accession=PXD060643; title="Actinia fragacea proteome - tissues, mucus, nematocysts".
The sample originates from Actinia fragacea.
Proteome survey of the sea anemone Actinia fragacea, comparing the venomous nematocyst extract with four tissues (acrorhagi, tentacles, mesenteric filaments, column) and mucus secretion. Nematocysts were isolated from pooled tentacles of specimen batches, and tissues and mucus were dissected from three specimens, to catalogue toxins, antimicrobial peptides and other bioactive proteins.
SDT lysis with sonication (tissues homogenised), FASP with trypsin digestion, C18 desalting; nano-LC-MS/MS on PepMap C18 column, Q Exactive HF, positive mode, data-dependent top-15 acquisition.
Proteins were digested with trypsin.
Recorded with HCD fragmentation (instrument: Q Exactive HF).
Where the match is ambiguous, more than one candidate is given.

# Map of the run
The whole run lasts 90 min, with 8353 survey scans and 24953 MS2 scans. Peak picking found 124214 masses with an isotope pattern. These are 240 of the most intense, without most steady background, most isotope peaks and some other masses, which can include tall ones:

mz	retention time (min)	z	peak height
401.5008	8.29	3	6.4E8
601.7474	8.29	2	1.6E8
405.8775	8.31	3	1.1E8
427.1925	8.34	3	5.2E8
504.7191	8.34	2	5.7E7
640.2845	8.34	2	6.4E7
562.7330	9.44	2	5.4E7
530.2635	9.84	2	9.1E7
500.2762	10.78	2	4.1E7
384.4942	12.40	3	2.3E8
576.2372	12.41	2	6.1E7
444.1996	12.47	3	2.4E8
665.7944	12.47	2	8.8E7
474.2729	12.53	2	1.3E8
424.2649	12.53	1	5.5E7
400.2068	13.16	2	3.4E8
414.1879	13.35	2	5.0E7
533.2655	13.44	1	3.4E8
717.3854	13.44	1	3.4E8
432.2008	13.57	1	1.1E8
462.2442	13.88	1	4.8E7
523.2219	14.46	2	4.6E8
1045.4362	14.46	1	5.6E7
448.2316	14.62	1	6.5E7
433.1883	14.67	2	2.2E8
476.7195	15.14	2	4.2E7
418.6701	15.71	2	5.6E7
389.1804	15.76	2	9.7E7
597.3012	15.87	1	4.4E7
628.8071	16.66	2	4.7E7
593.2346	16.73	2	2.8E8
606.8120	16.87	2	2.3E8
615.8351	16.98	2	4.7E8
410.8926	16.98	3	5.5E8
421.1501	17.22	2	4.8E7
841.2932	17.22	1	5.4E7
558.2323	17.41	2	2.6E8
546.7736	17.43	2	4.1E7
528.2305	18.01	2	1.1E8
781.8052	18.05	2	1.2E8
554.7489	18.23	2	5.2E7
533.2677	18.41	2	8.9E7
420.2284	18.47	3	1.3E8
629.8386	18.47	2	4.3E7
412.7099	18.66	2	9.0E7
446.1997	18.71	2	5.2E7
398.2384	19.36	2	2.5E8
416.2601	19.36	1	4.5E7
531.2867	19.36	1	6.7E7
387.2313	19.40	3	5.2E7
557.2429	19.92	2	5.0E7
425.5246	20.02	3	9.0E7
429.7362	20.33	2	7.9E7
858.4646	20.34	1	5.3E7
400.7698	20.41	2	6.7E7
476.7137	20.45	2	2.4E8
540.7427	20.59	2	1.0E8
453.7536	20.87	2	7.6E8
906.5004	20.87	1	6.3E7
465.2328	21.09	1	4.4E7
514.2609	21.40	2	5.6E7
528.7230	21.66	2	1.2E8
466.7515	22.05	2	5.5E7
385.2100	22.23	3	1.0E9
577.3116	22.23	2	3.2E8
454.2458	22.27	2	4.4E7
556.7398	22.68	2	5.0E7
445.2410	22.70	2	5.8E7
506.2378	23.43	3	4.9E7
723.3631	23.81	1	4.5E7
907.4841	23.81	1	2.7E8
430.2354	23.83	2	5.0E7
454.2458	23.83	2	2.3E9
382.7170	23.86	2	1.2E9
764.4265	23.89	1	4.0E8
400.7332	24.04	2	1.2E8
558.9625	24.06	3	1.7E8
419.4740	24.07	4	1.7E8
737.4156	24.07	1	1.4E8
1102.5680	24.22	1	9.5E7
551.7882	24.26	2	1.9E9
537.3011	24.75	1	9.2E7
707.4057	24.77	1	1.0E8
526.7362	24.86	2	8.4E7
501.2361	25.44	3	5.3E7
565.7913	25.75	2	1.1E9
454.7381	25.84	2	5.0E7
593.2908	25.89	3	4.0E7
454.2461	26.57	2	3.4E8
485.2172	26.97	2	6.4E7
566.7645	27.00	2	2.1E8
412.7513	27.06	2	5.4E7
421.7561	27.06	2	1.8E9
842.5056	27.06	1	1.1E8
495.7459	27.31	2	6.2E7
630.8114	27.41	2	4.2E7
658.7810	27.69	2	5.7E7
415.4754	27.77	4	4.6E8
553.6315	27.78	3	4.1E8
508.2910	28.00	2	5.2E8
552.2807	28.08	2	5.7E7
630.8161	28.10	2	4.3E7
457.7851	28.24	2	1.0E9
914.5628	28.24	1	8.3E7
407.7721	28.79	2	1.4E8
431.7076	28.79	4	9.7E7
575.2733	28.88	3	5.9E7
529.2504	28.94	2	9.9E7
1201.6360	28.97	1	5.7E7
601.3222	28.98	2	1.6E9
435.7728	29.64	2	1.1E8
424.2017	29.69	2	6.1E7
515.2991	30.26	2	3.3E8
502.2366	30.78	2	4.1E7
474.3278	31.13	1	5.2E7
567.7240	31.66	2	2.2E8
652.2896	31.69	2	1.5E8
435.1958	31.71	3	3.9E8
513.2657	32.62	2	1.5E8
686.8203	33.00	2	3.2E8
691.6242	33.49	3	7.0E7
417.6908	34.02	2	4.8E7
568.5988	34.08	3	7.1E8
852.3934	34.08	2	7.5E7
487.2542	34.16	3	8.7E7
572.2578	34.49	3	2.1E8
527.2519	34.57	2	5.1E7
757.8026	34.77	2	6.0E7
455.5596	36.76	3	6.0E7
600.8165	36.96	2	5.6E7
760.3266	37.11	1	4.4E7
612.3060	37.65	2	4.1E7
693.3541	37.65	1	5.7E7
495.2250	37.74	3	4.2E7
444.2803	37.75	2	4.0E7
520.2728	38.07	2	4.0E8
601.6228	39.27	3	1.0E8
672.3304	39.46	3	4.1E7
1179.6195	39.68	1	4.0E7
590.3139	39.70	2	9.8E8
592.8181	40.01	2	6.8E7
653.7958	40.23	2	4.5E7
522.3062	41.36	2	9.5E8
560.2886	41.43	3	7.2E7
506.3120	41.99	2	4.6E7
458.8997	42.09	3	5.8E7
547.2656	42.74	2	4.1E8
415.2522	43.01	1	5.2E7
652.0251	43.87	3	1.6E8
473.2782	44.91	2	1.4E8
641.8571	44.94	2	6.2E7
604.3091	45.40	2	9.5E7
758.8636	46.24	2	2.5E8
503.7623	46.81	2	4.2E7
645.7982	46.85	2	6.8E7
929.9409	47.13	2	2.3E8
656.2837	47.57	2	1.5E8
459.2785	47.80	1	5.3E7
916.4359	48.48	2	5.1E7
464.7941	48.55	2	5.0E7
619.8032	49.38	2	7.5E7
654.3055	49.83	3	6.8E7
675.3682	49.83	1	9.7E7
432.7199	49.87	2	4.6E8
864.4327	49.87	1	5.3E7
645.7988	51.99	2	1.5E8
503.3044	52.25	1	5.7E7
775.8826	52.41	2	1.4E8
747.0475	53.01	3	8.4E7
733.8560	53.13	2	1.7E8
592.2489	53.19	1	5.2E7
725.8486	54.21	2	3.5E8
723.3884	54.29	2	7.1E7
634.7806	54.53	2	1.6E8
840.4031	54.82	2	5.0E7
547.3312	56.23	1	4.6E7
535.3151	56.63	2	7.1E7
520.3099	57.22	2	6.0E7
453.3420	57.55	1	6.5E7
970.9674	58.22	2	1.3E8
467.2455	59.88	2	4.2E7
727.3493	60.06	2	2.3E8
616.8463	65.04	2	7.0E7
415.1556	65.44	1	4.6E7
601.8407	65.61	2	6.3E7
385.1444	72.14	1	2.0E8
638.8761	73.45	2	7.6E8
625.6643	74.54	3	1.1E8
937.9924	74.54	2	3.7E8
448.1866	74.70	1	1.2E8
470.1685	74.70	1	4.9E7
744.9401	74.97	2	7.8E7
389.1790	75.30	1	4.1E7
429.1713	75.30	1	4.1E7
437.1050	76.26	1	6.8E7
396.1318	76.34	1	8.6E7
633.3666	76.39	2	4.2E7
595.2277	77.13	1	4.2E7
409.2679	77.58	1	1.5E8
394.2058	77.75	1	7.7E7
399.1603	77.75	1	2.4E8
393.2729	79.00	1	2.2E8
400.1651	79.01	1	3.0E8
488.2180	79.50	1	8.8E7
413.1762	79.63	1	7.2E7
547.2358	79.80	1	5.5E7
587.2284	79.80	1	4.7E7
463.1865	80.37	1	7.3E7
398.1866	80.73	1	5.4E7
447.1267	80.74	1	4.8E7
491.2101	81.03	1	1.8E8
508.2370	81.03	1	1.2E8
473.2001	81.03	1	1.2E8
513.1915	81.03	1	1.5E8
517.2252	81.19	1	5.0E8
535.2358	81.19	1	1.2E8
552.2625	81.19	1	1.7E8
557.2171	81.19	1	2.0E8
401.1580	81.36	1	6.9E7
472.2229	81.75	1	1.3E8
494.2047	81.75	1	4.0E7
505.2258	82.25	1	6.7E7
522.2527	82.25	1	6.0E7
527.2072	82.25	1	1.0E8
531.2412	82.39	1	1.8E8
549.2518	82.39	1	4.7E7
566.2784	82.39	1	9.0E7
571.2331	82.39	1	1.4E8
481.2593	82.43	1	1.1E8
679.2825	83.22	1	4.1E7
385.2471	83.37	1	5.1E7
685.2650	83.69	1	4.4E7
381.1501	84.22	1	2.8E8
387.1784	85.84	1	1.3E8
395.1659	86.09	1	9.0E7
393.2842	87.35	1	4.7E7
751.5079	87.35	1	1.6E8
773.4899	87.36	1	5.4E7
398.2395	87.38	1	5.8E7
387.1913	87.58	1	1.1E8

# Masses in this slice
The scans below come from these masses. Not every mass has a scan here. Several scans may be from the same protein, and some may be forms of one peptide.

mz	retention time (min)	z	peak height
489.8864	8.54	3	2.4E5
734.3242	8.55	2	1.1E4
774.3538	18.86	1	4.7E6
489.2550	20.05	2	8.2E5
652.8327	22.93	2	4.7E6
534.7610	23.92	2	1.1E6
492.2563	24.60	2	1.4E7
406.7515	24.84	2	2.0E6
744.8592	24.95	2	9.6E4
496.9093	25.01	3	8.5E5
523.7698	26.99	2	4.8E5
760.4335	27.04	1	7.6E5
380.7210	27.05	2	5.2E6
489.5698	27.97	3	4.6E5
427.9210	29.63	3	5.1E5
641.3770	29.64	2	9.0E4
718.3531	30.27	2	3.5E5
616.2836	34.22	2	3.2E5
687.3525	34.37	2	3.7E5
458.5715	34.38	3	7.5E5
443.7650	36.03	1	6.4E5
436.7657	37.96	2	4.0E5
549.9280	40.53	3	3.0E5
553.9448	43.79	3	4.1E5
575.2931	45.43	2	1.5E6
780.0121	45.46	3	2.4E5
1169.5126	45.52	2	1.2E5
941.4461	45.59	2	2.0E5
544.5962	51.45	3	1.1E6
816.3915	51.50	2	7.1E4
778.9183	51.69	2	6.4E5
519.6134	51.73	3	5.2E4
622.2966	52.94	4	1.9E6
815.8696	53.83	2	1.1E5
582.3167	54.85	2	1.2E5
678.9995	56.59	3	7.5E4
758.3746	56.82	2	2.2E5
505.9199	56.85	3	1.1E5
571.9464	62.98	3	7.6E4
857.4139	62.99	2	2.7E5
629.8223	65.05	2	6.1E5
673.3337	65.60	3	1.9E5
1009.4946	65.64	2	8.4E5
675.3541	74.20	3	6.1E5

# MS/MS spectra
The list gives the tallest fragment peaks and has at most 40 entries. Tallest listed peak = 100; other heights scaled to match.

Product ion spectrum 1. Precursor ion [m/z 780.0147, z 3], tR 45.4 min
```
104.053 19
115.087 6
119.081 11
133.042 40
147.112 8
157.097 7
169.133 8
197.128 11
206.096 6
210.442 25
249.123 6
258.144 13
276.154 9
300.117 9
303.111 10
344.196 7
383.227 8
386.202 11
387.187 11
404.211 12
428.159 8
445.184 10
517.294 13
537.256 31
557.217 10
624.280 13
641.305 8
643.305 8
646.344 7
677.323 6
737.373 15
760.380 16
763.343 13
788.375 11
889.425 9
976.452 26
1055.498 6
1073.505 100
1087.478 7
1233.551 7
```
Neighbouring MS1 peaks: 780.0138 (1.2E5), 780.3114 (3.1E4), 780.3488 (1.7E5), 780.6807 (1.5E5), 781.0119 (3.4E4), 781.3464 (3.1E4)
Proposed peptides:
1) AAMGNPVFSETC(cam)PSENEIQEK 0.99
Marked peaks: 1073.505 y9 | 133.042 Imm-C(cam) | 537.256 y9(2+) | 976.452 y8 | 104.053 Imm-M | 760.380 y6 | 258.144 y2-H2O | 517.294 y4 | 624.280 b7-NH3 | 404.211 y3 | 197.128 internal PV | 386.202 y3-H2O | 788.375 b8 | 387.187 y3-NH3 | 445.184 b5 | 557.217 internal PSENE | 303.111 internal MGN | 276.154 y2 | 889.425 y7 | 428.159 b5-NH3 | 169.133 internal PV-CO | 147.112 y1 | 641.305 b7 | 1087.478 b11-H2O | 344.196 internal PVF | 646.344 y5 | 1055.498 y9-H2O | 115.087 a2

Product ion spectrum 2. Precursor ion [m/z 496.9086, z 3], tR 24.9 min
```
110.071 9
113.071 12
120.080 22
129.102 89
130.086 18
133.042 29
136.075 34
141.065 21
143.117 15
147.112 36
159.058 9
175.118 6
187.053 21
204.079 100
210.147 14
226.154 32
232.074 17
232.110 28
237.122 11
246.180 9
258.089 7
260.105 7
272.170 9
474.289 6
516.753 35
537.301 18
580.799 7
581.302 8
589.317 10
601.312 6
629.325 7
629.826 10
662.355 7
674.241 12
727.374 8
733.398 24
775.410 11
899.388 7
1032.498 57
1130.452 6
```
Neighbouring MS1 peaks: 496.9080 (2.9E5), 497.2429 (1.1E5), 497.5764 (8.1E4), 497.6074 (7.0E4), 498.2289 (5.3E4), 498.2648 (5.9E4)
Proposed peptides:
1) C(cam)APKPC(cam)SVDDIVK 0.99
Marked peaks: 204.079 a2 | 129.102 y1-H2O | 1032.498 y9 | 147.112 y1 | 516.753 y9(2+) | 226.154 internal PK | 133.042 a1 | 130.086 y1-NH3 | 232.074 b2 | 674.241 internal PC(cam)SVDD | 775.410 y7 | 629.826 y11(2+) isotope | 589.317 y5 | 246.180 y2 | 581.302 y10(2+) isotope | 580.799 y10(2+) | 258.089 internal PC(cam) | 629.325 y11(2+) | 474.289 y4 | 1130.452 b10

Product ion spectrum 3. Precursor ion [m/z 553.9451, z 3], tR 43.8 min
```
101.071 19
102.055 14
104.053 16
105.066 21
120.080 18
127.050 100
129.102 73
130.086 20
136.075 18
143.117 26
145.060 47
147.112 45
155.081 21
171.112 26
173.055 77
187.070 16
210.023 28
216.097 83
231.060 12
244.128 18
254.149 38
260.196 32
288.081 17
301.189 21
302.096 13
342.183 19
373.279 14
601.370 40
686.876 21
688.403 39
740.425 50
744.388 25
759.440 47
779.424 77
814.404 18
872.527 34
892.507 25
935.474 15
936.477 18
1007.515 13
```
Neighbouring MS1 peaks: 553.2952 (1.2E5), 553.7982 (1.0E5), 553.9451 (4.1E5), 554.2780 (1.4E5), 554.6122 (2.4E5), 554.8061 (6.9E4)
Proposed peptides:
1) GDDGEADKLASPMLLK 0.99
Marked peaks: 173.055 b2 | 129.102 y1-H2O | 145.060 a2 | 759.440 y7 | 147.112 y1 | 601.370 y5 | 688.403 y6 | 872.527 y8 | 260.196 y2 | 744.388 y14(2+) | 686.876 y13(2+) | 301.189 y5(2+) | 130.086 y1-NH3 | 342.183 internal PML | 288.081 b3 | 104.053 Imm-M | 102.055 Imm-E | 373.279 y3 | 302.096 internal DGE

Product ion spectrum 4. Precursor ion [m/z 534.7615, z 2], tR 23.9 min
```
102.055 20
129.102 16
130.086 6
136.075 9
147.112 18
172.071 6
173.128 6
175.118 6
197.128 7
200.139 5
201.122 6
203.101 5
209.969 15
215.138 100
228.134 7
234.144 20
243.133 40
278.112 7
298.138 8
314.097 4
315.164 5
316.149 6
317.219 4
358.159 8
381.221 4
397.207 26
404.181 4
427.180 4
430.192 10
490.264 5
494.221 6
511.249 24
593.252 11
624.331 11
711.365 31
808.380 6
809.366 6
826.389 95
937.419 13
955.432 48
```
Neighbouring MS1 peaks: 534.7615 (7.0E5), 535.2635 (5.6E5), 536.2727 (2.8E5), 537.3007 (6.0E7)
Proposed peptides:
1) LEDSLNYSK 0.99
Marked peaks: 215.138 a2 | 826.389 y7 | 955.432 y8 | 243.133 b2 | 711.365 y6 | 397.207 y3 | 511.249 y4 | 234.144 y2 | 102.055 Imm-E | 147.112 y1 | 129.102 y1-H2O | 937.419 y8-H2O | 624.331 y5 | 430.192 internal DSLN | 136.075 Imm-Y | 298.138 internal DSL-H2O | 358.159 b3 | 228.134 internal LN | 278.112 internal NY | 494.221 y4-NH3 | 316.149 internal DSL | 130.086 y1-NH3 | 173.128 internal SL-CO | 808.380 y7-H2O | 201.122 internal SL | 809.366 y7-NH3 | 315.164 internal SLN | 200.139 internal LN-CO | 427.180 b4-H2O

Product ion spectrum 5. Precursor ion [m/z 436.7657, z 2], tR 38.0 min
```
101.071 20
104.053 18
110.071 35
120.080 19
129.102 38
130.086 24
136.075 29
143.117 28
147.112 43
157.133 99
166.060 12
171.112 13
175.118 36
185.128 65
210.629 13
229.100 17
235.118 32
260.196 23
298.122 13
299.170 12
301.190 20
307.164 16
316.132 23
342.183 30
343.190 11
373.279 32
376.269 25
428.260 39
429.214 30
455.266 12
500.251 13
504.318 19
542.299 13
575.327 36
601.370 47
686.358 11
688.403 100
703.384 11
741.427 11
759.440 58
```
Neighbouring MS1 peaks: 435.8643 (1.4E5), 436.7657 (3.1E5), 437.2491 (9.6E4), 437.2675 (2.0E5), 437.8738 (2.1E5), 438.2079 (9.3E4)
Compared with scan 3, the neutral mass is about 787.30 Da lighter. Shared peaks include scan 3's y1, y2, y3, y5, y5(2+), y6 and y7.
Proposed peptides:
1) LASPMLLK 0.99
Marked peaks: 688.403 y6 | 157.133 a2 | 185.128 b2 | 759.440 y7 | 601.370 y5 | 147.112 y1 | 129.102 y1-H2O | 373.279 y3 | 342.183 internal PML | 429.214 internal SPML | 130.086 y1-NH3 | 316.132 internal SPM | 260.196 y2 | 301.190 y5(2+) | 504.318 y4 | 104.053 Imm-M | 229.100 internal PM | 500.251 b5 | 298.122 internal SPM-H2O | 455.266 internal PMLL | 741.427 y7-H2O

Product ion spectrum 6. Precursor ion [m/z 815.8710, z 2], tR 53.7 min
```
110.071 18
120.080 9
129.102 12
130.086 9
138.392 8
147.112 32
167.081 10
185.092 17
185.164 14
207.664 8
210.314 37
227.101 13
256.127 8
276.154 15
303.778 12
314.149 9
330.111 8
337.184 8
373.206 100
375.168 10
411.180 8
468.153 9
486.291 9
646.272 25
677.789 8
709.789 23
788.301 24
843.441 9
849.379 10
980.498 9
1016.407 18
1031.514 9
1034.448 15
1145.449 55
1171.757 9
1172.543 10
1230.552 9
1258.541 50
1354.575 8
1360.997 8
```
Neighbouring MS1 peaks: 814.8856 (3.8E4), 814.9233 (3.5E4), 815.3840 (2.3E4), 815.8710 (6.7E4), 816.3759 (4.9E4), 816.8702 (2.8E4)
Proposed peptides:
1) (pyro)-QMSSSFHLDEIPEK 0.99
Marked peaks: 373.206 y3 | 1145.449 b10 | 1258.541 b11 | 147.112 y1 | 788.301 b7 | 1016.407 b9 | 110.071 Imm-H | 276.154 y2 | 227.101 internal PE | 129.102 y1-H2O | 843.441 y7 | 980.498 y8 | 120.080 Imm-F | 486.291 y4 | 130.086 y1-NH3 | 330.111 b3

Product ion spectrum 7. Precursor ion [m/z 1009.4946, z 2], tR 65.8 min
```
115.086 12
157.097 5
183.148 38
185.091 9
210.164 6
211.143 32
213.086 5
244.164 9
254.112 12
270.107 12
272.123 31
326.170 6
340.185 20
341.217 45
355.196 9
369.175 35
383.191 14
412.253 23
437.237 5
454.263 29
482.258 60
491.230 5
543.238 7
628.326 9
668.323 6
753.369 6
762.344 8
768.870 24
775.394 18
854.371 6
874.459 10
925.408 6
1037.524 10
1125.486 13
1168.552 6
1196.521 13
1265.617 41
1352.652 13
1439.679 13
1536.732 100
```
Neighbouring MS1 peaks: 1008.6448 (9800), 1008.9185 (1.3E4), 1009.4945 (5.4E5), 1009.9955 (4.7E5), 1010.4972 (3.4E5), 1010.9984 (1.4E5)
Proposed peptides:
1) VGDPLPSSPMYVFTDAPPK 0.99
Marked peaks: 1536.732 y14 | 482.258 b5 | 341.217 y3 | 1265.617 y11 | 183.148 internal PL-CO | 369.175 b4 | 211.143 internal PL | 272.123 b3 | 454.263 a5 | 768.870 y14(2+) | 412.253 y4 | 775.394 y7 | 383.191 internal GDPL | 1352.652 y12 | 1439.679 y13 | 254.112 b3-H2O | 270.107 internal GDP | 1037.524 y9 | 874.459 y8 | 185.091 internal PS | 244.164 y2 | 628.326 y6 | 753.369 b8 | 326.170 internal DPL | 157.097 b2 | 213.086 internal DP | 491.230 internal PMYV

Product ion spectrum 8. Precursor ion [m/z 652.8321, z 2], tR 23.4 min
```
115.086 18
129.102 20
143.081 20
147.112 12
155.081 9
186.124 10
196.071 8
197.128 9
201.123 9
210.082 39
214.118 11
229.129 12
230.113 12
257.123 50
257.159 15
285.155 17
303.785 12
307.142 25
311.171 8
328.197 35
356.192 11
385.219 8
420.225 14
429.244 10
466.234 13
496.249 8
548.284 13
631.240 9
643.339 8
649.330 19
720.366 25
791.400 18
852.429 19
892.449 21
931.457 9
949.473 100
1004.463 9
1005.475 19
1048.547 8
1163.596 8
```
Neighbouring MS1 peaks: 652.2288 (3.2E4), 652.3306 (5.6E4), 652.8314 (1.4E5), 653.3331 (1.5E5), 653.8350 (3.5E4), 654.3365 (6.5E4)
Proposed peptides:
1) AAGGVGTAATQLC(cam)K 0.99
Marked peaks: 949.473 y9 | 257.123 b4 | 328.197 a5 | 307.142 y2 | 720.366 y6 | 892.449 y8 | 143.081 b2 | 129.102 y1-H2O | 649.330 y5 | 791.400 y7 | 115.086 a2 | 285.155 internal AGGV | 420.225 y3 | 466.234 y9-H2O(2+) | 548.284 y4 | 230.113 internal TQ | 229.129 a4 | 147.112 y1 | 356.192 b5 | 214.118 internal GGV | 931.457 y9-H2O | 1048.547 y10 | 496.249 b7-H2O

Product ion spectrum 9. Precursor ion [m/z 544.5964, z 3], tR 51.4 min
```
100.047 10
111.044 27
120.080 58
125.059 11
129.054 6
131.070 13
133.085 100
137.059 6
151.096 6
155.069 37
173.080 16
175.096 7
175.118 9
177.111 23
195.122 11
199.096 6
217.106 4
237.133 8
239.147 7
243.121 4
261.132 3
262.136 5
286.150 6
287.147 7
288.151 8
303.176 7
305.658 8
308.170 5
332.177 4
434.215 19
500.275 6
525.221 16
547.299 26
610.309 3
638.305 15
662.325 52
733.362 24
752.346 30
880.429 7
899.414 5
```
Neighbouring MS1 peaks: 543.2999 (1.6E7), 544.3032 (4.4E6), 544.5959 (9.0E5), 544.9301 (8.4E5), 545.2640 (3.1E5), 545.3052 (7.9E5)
Proposed peptides:
1) VHAC(cam)GLNFADLMQR 0.99
Marked peaks: 120.080 Imm-F | 662.325 y5 | 752.346 b7 | 547.299 y4 | 733.362 y6 | 434.215 y3 | 525.221 b5 | 638.305 b6 | 175.118 y1 | 237.133 b2 | 303.176 y2 | 880.429 y7 | 286.150 y2-NH3 | 899.414 b8 | 308.170 b3 | 610.309 a6

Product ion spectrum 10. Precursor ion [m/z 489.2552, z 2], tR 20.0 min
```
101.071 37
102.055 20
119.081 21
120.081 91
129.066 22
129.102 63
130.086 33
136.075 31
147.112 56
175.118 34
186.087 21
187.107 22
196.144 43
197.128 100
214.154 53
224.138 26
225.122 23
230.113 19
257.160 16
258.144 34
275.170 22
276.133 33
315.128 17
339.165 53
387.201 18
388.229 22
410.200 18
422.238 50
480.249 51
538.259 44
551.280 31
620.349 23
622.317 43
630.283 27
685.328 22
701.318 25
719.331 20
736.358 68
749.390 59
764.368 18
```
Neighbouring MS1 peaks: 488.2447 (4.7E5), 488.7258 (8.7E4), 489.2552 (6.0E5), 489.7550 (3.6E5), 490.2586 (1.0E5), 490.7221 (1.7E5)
Proposed peptides:
1) QLNAEFQK 0.99
Marked peaks: 120.081 Imm-F | 736.358 y6 | 129.102 y1-H2O | 147.112 y1 | 339.165 b3-NH3 | 214.154 a2 | 480.249 parent-H2O(2+) | 422.238 y3 | 538.259 b5-H2O | 622.317 y5 | 101.071 a1 | 258.144 y2-NH3 | 130.086 y1-NH3 | 276.133 internal FQ | 551.280 y4 | 224.138 b2-H2O | 225.122 b2-NH3 | 275.170 y2 | 685.328 b6-H2O | 186.087 internal NA | 719.331 y6-NH3 | 102.055 Imm-E | 410.200 b4-NH3 | 315.128 internal NAE | 257.160 y2-H2O

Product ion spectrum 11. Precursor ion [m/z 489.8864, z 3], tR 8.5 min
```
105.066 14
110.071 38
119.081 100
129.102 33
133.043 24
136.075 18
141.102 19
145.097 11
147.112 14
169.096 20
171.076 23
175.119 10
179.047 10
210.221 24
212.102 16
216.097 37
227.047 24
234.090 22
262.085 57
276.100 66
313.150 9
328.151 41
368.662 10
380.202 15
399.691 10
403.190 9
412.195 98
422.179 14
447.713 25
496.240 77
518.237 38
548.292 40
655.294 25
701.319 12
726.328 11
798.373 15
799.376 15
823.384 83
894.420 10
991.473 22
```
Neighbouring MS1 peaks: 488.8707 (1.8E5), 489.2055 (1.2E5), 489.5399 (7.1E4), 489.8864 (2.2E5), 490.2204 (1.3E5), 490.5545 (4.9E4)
Proposed peptides:
1) TC(cam)TNPAPAHGGKPC(cam) 0.99
Marked peaks: 412.195 y8(2+) | 823.384 y8 | 496.240 y10(2+) | 276.100 y2 | 262.085 b2 | 328.151 y6(2+) | 548.292 internal PAHGGK | 518.237 y5 | 110.071 Imm-H | 216.097 internal TN | 447.713 y9(2+) | 655.294 y6 | 133.043 Imm-C(cam) | 234.090 a2 | 991.473 y10 | 169.096 internal PA | 141.102 internal PA-CO | 212.102 internal NP | 380.202 internal HGGK | 726.328 y7 | 894.420 y9 | 179.047 y1 | 313.150 internal TNP

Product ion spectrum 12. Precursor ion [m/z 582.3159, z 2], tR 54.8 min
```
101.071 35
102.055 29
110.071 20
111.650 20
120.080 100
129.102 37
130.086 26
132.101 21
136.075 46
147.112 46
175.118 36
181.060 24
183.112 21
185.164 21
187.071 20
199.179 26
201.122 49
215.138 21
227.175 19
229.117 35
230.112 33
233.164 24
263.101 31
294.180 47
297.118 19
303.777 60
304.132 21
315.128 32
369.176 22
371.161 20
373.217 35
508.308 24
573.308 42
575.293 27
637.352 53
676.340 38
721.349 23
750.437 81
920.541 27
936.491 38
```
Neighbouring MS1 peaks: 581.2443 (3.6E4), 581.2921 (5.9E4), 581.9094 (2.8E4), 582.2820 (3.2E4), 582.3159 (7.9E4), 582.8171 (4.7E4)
Proposed peptides:
1) QDAVIETIFK 0.99
Marked peaks: 120.080 Imm-F | 750.437 y6 | 637.352 y5 | 294.180 y2 | 147.112 y1 | 573.308 parent-H2O(2+) | 129.102 y1-H2O | 101.071 a1 | 315.128 b3 | 102.055 Imm-E | 920.541 y8 | 130.086 y1-NH3 | 508.308 y4 | 297.118 b3-H2O

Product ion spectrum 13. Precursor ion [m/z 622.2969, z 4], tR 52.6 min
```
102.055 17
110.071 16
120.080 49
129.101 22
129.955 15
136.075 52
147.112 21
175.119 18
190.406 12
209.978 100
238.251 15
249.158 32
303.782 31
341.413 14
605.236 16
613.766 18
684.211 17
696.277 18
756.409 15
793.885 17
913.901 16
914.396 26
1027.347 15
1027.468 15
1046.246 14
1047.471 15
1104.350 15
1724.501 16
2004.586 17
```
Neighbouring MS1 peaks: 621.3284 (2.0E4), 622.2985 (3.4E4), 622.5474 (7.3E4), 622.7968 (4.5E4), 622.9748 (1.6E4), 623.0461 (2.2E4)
Proposed peptides: not identified

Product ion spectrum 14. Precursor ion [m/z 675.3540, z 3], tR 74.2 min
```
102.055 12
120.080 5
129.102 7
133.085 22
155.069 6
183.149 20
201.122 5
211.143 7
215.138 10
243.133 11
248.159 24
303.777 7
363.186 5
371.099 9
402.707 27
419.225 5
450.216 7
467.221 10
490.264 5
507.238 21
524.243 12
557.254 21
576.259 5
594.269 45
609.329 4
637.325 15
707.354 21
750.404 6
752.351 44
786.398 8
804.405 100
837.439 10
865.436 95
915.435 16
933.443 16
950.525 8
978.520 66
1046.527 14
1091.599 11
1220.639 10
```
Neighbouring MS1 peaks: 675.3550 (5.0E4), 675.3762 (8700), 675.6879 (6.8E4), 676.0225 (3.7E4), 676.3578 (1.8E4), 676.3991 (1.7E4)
Proposed peptides: none found

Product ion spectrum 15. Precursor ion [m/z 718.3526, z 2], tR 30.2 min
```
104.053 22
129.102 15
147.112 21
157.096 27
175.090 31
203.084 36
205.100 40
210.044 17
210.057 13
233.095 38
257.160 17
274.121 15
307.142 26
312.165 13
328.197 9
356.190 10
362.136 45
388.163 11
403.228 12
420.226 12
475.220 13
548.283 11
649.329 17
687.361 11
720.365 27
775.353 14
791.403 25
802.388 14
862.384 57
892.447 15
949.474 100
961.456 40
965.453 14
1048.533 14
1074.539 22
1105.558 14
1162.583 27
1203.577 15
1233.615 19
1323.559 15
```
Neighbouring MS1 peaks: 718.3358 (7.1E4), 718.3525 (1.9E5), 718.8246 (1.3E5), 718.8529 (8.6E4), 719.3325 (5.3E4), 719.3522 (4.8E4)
Relative to scan 8, the neutral mass is about 131.04 Da heavier. Shared peaks include that scan's y3, y4, y5, y6, y7, y8, y9 and y10. Moved by the same mass: scan 8's b2 to 274.121 (b3 here), b4 to 388.163 (b5 here).
Proposed peptides:
1) MAAGGVGTAATQLC(cam)K 0.99
Marked peaks: 949.474 y9 | 203.084 b2 | 175.090 a2 | 157.096 internal GV | 720.365 y6 | 1162.583 y12 | 307.142 y2 | 791.403 y7 | 104.053 Imm-M | 147.112 y1 | 1233.615 y13 | 649.329 y5 | 129.102 y1-H2O | 274.121 b3 | 892.447 y8 | 1048.533 y10 | 1105.558 y11 | 420.226 y3 | 548.283 y4 | 388.163 b5

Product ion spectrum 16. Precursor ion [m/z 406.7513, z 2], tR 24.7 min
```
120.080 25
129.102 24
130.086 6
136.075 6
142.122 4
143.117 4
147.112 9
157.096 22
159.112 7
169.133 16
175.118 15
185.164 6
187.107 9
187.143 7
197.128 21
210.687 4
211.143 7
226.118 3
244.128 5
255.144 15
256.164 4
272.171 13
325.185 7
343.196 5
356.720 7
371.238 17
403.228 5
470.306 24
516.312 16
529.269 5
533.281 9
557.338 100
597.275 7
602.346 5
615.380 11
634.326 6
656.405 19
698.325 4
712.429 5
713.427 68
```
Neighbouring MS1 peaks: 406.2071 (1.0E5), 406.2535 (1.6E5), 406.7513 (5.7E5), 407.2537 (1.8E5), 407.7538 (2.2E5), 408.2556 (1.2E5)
Proposed peptides:
1) VGVSVVPR 0.99
Marked peaks: 557.338 y5 | 713.427 y7 | 470.306 y4 | 129.102 a2 | 157.096 b2 | 197.128 internal VP | 656.405 y6 | 371.238 y3 | 169.133 internal VP-CO | 175.118 y1 | 255.144 y2-NH3 | 272.171 y2 | 187.107 internal VS | 325.185 b4-H2O | 159.112 internal VS-CO | 244.128 internal GVS | 343.196 b4 | 256.164 b3 | 226.118 internal GVS-H2O

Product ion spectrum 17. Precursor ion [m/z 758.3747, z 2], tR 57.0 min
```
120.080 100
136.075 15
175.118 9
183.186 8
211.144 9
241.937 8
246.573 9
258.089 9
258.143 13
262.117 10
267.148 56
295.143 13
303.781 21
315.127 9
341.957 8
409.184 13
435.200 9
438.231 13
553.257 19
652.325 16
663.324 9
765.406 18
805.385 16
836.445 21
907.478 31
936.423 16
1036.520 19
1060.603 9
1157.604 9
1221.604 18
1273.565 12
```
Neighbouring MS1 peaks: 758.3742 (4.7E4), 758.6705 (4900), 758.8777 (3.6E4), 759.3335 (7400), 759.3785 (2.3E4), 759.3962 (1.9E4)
Proposed peptides:
1) FFNAEAALVDYQK 0.99
Marked peaks: 120.080 Imm-F | 267.148 a2 | 907.478 y8 | 836.445 y7 | 553.257 y4 | 1036.520 y9 | 1221.604 y11 | 765.406 y6 | 652.325 y5 | 136.075 Imm-Y | 295.143 b2 | 258.143 y2-NH3 | 409.184 b3 | 438.231 y3 | 262.117 internal FN | 315.127 internal NAE

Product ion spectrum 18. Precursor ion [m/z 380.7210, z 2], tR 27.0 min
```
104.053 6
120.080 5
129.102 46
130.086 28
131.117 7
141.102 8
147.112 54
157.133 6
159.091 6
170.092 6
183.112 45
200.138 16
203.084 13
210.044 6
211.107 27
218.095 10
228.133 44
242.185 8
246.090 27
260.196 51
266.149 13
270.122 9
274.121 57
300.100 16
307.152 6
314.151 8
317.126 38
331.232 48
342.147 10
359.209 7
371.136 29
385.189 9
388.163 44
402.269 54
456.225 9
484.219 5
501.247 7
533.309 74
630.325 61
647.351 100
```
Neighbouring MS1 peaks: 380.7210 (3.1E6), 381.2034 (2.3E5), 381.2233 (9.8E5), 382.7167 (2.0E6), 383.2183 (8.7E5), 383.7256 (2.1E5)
Proposed peptides:
1) LNMAALK 0.99
Marked peaks: 647.351 y6 | 533.309 y5 | 630.325 y6-NH3 | 274.121 internal MAA | 147.112 y1 | 402.269 y4 | 260.196 y2 | 331.232 y3 | 129.102 y1-H2O | 228.133 b2 | 388.163 internal NMAA | 317.126 internal NMA | 130.086 y1-NH3 | 246.090 internal NM | 211.107 b2-NH3 | 200.138 a2 | 203.084 internal MA | 342.147 b3-NH3 | 218.095 internal NM-CO | 242.185 y2-H2O | 501.247 b5 | 104.053 Imm-M | 484.219 b5-NH3

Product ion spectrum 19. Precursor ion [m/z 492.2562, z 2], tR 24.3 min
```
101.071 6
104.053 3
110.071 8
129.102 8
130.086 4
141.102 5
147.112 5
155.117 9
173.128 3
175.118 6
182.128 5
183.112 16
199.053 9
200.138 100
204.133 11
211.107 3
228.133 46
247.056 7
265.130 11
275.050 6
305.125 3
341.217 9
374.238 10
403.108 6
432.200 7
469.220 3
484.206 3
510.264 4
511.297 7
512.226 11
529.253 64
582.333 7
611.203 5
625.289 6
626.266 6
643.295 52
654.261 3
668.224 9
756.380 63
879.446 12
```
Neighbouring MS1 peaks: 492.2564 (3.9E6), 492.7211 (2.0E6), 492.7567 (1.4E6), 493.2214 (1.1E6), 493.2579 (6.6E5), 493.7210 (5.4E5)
Proposed peptides: no peptide assigned

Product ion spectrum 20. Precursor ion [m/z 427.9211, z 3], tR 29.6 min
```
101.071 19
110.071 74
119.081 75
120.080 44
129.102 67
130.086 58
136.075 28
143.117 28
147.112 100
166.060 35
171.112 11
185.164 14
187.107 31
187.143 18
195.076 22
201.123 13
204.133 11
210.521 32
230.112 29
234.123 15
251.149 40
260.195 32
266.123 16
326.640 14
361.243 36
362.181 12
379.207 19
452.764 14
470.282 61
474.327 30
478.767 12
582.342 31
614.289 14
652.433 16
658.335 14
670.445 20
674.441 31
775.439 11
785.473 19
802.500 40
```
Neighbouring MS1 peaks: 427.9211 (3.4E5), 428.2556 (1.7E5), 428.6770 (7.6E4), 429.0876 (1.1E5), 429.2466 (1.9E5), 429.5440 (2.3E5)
Proposed peptides:
1) TQIHQSLLTIK 0.99
Marked peaks: 147.112 y1 | 110.071 Imm-H | 129.102 y1-H2O | 470.282 y8(2+) | 130.086 y1-NH3 | 802.500 y7 | 251.149 internal IH | 361.243 y3 | 260.195 y2 | 674.441 y6 | 582.342 y10-NH3(2+) | 474.327 y4 | 230.112 b2 | 785.473 y7-NH3 | 379.207 internal QIH | 101.071 Imm-Q | 266.123 internal HQ | 201.123 internal SL

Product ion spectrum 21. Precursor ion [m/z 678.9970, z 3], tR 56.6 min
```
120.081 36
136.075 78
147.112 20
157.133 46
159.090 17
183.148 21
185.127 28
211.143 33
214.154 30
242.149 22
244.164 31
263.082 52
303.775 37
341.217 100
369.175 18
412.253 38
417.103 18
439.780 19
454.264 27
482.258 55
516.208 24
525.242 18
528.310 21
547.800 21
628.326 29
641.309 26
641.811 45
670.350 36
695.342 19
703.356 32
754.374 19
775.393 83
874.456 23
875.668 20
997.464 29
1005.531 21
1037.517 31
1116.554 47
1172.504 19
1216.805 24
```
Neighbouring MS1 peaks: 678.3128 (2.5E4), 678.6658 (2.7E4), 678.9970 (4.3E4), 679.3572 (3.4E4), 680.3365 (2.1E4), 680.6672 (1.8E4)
Proposed peptides:
1) VGDPLPSSPM(ox)YVFTDAPPK picked at isotope +1 0.80
2) VGDPLPSSP(ox)MYVFTDAPPK picked at isotope +1 0.15
Marked peaks, taking the likeliest candidate: 341.217 y3 | 775.393 y7 | 136.075 Imm-Y | 482.258 b5 | 641.811 y11(2+) isotope | 412.253 y4 | 120.081 Imm-F | 211.143 internal PL | 1037.517 y9 | 244.164 y2 | 997.464 b10 | 628.326 y6 | 454.264 a5 | 641.309 y11(2+) | 516.208 internal PSSPM(ox) | 874.456 y8 | 183.148 internal PL-CO | 147.112 y1 | 369.175 b4

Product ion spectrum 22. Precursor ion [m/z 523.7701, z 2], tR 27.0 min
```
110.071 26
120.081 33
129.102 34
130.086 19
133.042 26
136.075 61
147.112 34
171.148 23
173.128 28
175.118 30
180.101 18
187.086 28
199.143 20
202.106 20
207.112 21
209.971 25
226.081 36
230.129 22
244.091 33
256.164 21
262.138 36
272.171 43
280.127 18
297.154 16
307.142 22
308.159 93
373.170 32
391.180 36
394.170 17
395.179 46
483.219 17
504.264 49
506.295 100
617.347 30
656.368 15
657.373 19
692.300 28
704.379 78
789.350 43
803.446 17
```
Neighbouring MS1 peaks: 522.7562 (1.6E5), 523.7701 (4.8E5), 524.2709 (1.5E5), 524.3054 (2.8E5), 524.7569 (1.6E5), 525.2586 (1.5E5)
Proposed peptides:
1) ENVSLIEDK 0.99
Marked peaks: 704.379 y6 | 504.264 y4 | 262.138 y2 | 226.081 b2-H2O | 391.180 y3 | 129.102 y1-H2O | 147.112 y1 | 244.091 b2 | 373.170 y3-H2O | 617.347 y5 | 130.086 y1-NH3 | 803.446 y7

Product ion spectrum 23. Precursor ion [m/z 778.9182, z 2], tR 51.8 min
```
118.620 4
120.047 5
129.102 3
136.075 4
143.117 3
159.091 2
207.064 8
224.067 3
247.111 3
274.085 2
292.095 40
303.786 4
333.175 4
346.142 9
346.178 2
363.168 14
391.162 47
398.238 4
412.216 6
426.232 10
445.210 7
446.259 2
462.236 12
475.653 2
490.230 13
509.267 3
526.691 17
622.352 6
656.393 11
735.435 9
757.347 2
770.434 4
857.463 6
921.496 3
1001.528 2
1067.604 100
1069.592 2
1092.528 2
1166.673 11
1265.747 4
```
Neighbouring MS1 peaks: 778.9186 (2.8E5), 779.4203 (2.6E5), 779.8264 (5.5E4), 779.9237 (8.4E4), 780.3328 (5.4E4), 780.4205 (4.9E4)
Proposed peptides:
1) SGM(ox)VVPISNPLIGEK 0.99
Marked peaks: 1067.604 y10 | 391.162 b4 | 292.095 b3 | 363.168 a4 | 490.230 b5 | 462.236 a5 | 1166.673 y11 | 656.393 y6 | 426.232 b5-CH4SO | 857.463 y8 | 412.216 internal PISN | 622.352 internal PISNPL | 770.434 y7 | 1265.747 y12 | 333.175 y3 | 129.102 y1-H2O | 247.111 internal M(ox)V | 509.267 internal PISNP | 446.259 y4 | 346.178 internal M(ox)VV | 274.085 b3-H2O

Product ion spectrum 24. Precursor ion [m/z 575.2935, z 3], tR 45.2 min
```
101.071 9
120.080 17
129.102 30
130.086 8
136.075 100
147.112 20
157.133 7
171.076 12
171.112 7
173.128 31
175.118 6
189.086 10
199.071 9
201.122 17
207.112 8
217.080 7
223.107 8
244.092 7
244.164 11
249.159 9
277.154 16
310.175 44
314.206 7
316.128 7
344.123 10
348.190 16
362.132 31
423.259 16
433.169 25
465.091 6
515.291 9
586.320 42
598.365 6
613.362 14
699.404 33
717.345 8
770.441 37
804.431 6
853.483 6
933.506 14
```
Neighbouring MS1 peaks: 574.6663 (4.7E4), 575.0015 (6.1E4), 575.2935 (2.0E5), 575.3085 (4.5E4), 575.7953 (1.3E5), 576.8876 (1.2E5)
Proposed peptides: unidentified

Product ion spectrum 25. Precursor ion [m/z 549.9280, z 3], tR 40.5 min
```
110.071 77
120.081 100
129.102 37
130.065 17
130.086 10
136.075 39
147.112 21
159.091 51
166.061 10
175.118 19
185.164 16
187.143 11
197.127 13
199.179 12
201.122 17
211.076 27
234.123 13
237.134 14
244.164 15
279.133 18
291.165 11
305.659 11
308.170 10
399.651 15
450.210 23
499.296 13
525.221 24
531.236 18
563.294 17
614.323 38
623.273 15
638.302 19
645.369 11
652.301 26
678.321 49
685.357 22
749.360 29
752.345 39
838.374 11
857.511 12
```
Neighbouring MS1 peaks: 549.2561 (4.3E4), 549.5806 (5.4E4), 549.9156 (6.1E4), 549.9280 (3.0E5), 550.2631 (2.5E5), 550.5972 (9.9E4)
Compared with scan 9, the neutral mass is about 15.99 Da heavier. Recurring here: scan 9's b2, b3, b5, b6, b7 and y1. Shifted by that mass: scan 9's y3 to 450.210, y4 to 563.294, y5 to 678.321, y6 to 749.360.
Proposed peptides:
1) VHAC(cam)GLNFADLM(ox)QR 0.99
Marked peaks: 120.081 Imm-F | 110.071 Imm-H | 678.321 y5 | 752.345 b7 | 614.323 y5-CH4SO | 749.360 y6 | 525.221 b5 | 450.210 y3 | 685.357 y6-CH4SO | 175.118 y1 | 638.302 b6 | 563.294 y4 | 237.134 b2 | 499.296 y4-CH4SO | 308.170 b3

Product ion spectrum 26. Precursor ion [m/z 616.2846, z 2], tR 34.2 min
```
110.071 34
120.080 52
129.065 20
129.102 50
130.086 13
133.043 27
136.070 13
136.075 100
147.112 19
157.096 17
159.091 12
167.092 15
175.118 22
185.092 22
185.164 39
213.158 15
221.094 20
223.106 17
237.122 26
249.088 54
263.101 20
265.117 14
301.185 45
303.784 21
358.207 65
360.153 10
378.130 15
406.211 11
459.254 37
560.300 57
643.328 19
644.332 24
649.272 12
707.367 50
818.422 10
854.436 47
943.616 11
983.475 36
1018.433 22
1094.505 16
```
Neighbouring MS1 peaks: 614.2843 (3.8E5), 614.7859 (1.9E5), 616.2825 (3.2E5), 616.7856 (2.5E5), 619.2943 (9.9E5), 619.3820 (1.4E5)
Proposed peptides:
1) M(ox)TEFFTTGPGK 0.99
Marked peaks: 358.207 y4 | 560.300 y6 | 249.088 b2 | 120.080 Imm-F | 707.367 y7 | 129.102 y1-H2O | 854.436 y8 | 301.185 y3 | 459.254 y5 | 983.475 y9 | 185.092 b2-CH4SO | 221.094 a2 | 147.112 y1 | 378.130 b3 | 130.086 y1-NH3

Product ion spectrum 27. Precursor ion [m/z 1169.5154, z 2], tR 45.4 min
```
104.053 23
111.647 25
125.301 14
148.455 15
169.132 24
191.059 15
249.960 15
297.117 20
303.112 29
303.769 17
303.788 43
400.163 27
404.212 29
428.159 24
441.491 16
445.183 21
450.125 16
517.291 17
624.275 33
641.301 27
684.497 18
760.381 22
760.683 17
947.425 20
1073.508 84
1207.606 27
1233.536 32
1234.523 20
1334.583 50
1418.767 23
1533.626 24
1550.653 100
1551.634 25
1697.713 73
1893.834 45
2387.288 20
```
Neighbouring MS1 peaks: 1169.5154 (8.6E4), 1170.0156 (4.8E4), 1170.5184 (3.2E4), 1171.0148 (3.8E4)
Same neutral mass as scan 1, at another charge and at about the same time. Recurring here: scan 1's b5, b7, y3, y4, y6 and y9.
Proposed peptides:
1) AAMGNPVFSETC(cam)PSENEIQEK 0.90
Marked peaks: 1550.653 y13 | 1073.508 y9 | 1697.713 y14 | 1334.583 y11 | 1893.834 y16 | 624.275 b7-NH3 | 1233.536 y10 | 404.212 y3 | 303.112 internal MGN | 641.301 b7 | 400.163 internal MGNP | 1533.626 y13-NH3 | 428.159 b5-NH3 | 104.053 Imm-M | 760.381 y6 | 445.183 b5 | 947.425 y16(2+) | 517.291 y4

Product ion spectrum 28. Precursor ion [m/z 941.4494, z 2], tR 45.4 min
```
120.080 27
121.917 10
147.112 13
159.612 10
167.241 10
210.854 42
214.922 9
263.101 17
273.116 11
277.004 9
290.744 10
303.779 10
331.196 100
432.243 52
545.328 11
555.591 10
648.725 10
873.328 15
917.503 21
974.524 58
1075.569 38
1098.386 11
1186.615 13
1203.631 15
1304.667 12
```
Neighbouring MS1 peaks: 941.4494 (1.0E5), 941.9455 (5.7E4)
Proposed peptides:
1) FDSNNTQTGPFQLTPSK 0.99
Marked peaks: 331.196 y3 | 974.524 y9 | 432.243 y4 | 1075.569 y10 | 120.080 Imm-F | 917.503 y8 | 263.101 b2 | 1203.631 y11 | 147.112 y1 | 1304.667 y12 | 545.328 y5

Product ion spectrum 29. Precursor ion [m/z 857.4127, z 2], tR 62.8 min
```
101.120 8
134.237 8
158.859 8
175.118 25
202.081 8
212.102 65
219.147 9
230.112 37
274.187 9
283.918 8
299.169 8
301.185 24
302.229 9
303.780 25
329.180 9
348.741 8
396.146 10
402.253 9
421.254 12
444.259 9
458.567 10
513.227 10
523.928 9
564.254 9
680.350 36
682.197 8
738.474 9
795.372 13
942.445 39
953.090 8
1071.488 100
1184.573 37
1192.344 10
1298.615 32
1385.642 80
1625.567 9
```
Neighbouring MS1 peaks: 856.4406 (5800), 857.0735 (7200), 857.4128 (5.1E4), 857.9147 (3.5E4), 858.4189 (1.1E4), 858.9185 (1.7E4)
Proposed peptides:
1) ASAVSNIEFDQMFVR 0.99
Marked peaks: 1071.488 y8 | 1385.642 y11 | 212.102 b3-H2O | 942.445 y7 | 230.112 b3 | 1184.573 y9 | 680.350 y5 | 1298.615 y10 | 175.118 y1 | 301.185 a4 | 795.372 y6 | 421.254 y3 | 513.227 b6-NH3 | 274.187 y2 | 329.180 b4 | 202.081 internal SN

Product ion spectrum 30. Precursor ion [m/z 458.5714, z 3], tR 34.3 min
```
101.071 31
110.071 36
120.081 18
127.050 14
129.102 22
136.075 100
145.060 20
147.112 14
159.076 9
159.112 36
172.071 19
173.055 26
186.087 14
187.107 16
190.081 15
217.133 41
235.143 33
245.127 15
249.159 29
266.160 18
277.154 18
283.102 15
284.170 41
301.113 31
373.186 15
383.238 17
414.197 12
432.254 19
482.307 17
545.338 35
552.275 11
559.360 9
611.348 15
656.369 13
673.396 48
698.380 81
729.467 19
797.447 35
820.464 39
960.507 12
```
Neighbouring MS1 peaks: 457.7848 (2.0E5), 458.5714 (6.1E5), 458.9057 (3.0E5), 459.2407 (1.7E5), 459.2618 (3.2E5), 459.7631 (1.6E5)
Proposed peptides:
1) DGQLYVSEVVHK 0.99
Marked peaks: 136.075 Imm-Y | 698.380 y6 | 284.170 y2 | 110.071 Imm-H | 159.112 internal VS-CO | 797.447 y7 | 301.113 b3 | 101.071 Imm-Q | 249.159 internal LY-CO | 173.055 b2 | 129.102 y1-H2O | 145.060 a2 | 266.160 y2-H2O | 277.154 internal LY | 482.307 y4 | 383.238 y3 | 187.107 internal VS | 283.102 b3-H2O | 611.348 y5 | 186.087 internal GQ | 147.112 y1 | 414.197 b4 | 960.507 y8

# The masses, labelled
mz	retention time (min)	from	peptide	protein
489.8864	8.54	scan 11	TC(cam)TNPAPAHGGKPC(cam)	Uncharacterized protein LOC116296163 isoform X1 (A0A6P8I4Z4)
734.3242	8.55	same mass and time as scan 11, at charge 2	TC(cam)TNPAPAHGGKPC(cam)	Uncharacterized protein LOC116296163 isoform X1 (A0A6P8I4Z4)
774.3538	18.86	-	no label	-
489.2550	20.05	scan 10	QLNAEFQK	Leukocyte elastase inhibitor-like (A0A6P8HXD8)
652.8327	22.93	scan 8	AAGGVGTAATQLC(cam)K	Synaptic vesicle membrane protein VAT-1 homolog (A0A6P8I1L8)
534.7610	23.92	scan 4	LEDSLNYSK	Leukocyte elastase inhibitor-like (A0A6P8HXD8)
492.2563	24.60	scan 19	no label	-
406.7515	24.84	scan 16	VGVSVVPR	Uncharacterized protein LOC116296163 isoform X1 (A0A6P8I4Z4)
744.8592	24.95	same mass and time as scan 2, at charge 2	C(cam)APKPC(cam)SVDDIVK	Uncharacterized protein LOC116296163 isoform X1 (A0A6P8I4Z4)
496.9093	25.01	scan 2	C(cam)APKPC(cam)SVDDIVK	Uncharacterized protein LOC116296163 isoform X1 (A0A6P8I4Z4)
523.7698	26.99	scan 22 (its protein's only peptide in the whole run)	ENVSLIEDK	Uncharacterized protein LOC116308747 (A0A6P8J5U4) (rests on one peptide)
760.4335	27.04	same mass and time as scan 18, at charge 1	LNMAALK	Uncharacterized protein LOC116296163 isoform X1 (A0A6P8I4Z4)
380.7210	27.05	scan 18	LNMAALK	Uncharacterized protein LOC116296163 isoform X1 (A0A6P8I4Z4)
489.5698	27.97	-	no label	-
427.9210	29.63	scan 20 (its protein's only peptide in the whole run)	TQIHQSLLTIK	Hemicentin-1-like (A0A6P8I5H0) (rests on one peptide)
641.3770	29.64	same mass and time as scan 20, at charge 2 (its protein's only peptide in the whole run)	TQIHQSLLTIK	Hemicentin-1-like (A0A6P8I5H0) (rests on one peptide)
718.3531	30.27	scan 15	MAAGGVGTAATQLC(cam)K	Synaptic vesicle membrane protein VAT-1 homolog (A0A6P8I1L8)
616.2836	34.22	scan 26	M(ox)TEFFTTGPGK	Translationally-controlled tumor protein homolog (A0A6P8HQX1)
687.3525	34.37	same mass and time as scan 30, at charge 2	DGQLYVSEVVHK	Leukocyte elastase inhibitor-like (A0A6P8HXD8)
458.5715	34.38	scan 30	DGQLYVSEVVHK	Leukocyte elastase inhibitor-like (A0A6P8HXD8)
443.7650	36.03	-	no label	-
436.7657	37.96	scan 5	LASPMLLK	Protein/nucleic acid deglycase DJ-1-like (A0A6P8J3W3)
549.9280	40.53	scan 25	VHAC(cam)GLNFADLM(ox)QR	Synaptic vesicle membrane protein VAT-1 homolog (A0A6P8I1L8)
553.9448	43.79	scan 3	GDDGEADKLASPMLLK	Protein/nucleic acid deglycase DJ-1-like (A0A6P8J3W3)
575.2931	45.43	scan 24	no label	-
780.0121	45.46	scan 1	AAMGNPVFSETC(cam)PSENEIQEK	Glutathione S-transferase DHAR1, mitochondrial-like (A0A6P8HYC5)
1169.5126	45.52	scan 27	AAMGNPVFSETC(cam)PSENEIQEK	Glutathione S-transferase DHAR1, mitochondrial-like (A0A6P8HYC5)
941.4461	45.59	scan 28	FDSNNTQTGPFQLTPSK	Leukocyte elastase inhibitor-like (A0A6P8HXD8)
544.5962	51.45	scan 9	VHAC(cam)GLNFADLMQR	Synaptic vesicle membrane protein VAT-1 homolog (A0A6P8I1L8)
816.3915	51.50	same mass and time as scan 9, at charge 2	VHAC(cam)GLNFADLMQR	Synaptic vesicle membrane protein VAT-1 homolog (A0A6P8I1L8)
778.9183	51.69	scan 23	SGM(ox)VVPISNPLIGEK	Uncharacterized protein LOC116296163 isoform X1 (A0A6P8I4Z4)
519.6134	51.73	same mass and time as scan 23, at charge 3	SGM(ox)VVPISNPLIGEK	Uncharacterized protein LOC116296163 isoform X1 (A0A6P8I4Z4)
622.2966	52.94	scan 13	no label	-
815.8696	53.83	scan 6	(pyro)-QMSSSFHLDEIPEK	Leukocyte elastase inhibitor-like (A0A6P8HXD8)
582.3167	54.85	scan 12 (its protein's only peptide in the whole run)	QDAVIETIFK	Uncharacterized protein LOC116296472 (A0A6P8I5T8) (rests on one peptide)
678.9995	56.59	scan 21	VGDPLPSSPM(ox)YVFTDAPPK picked at isotope +1 (site uncertain)	Uncharacterized protein LOC116296163 isoform X1 (A0A6P8I4Z4)
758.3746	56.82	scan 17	FFNAEAALVDYQK	Leukocyte elastase inhibitor-like (A0A6P8HXD8)
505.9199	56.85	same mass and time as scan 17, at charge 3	FFNAEAALVDYQK	Leukocyte elastase inhibitor-like (A0A6P8HXD8)
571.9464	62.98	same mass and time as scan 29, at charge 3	ASAVSNIEFDQMFVR	Uncharacterized protein LOC116296163 isoform X1 (A0A6P8I4Z4)
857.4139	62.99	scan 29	ASAVSNIEFDQMFVR	Uncharacterized protein LOC116296163 isoform X1 (A0A6P8I4Z4)
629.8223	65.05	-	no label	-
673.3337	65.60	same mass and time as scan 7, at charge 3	VGDPLPSSPMYVFTDAPPK	Uncharacterized protein LOC116296163 isoform X1 (A0A6P8I4Z4)
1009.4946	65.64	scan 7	VGDPLPSSPMYVFTDAPPK	Uncharacterized protein LOC116296163 isoform X1 (A0A6P8I4Z4)
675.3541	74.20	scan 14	no label	-

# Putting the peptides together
- Scans 2, 7, 11, 16, 18, 21, 23 and 29: 7 peptides of Uncharacterized protein LOC116296163 isoform X1 (LOC116296163, A0A6P8I4Z4, Actinia tenebrosa). These scans cover residues 198-211, 283-295, 490-508, 682-696, 701-715, 728-734 and 829-836 of its 894 residues.
- Scans 3 and 5: 2 peptides of Protein/nucleic acid deglycase DJ-1-like (LOC116308103, A0A6P8J3W3, Actinia tenebrosa). These scans cover residues 173-188 of its 188 residues.
- Scans 4, 6, 10, 17, 28 and 30: 6 peptides of Leukocyte elastase inhibitor-like (LOC116293968, A0A6P8HXD8, Actinia tenebrosa). These scans cover residues 91-112, 152-164, 216-232, 283-291 and 348-359 of its 418 residues.
- Scans 8, 9, 15 and 25: 3 peptides of Synaptic vesicle membrane protein VAT-1 homolog (LOC116295166, A0A6P8I1L8, Actinia tenebrosa). These scans cover residues 73-86 and 186-200 of its 422 residues.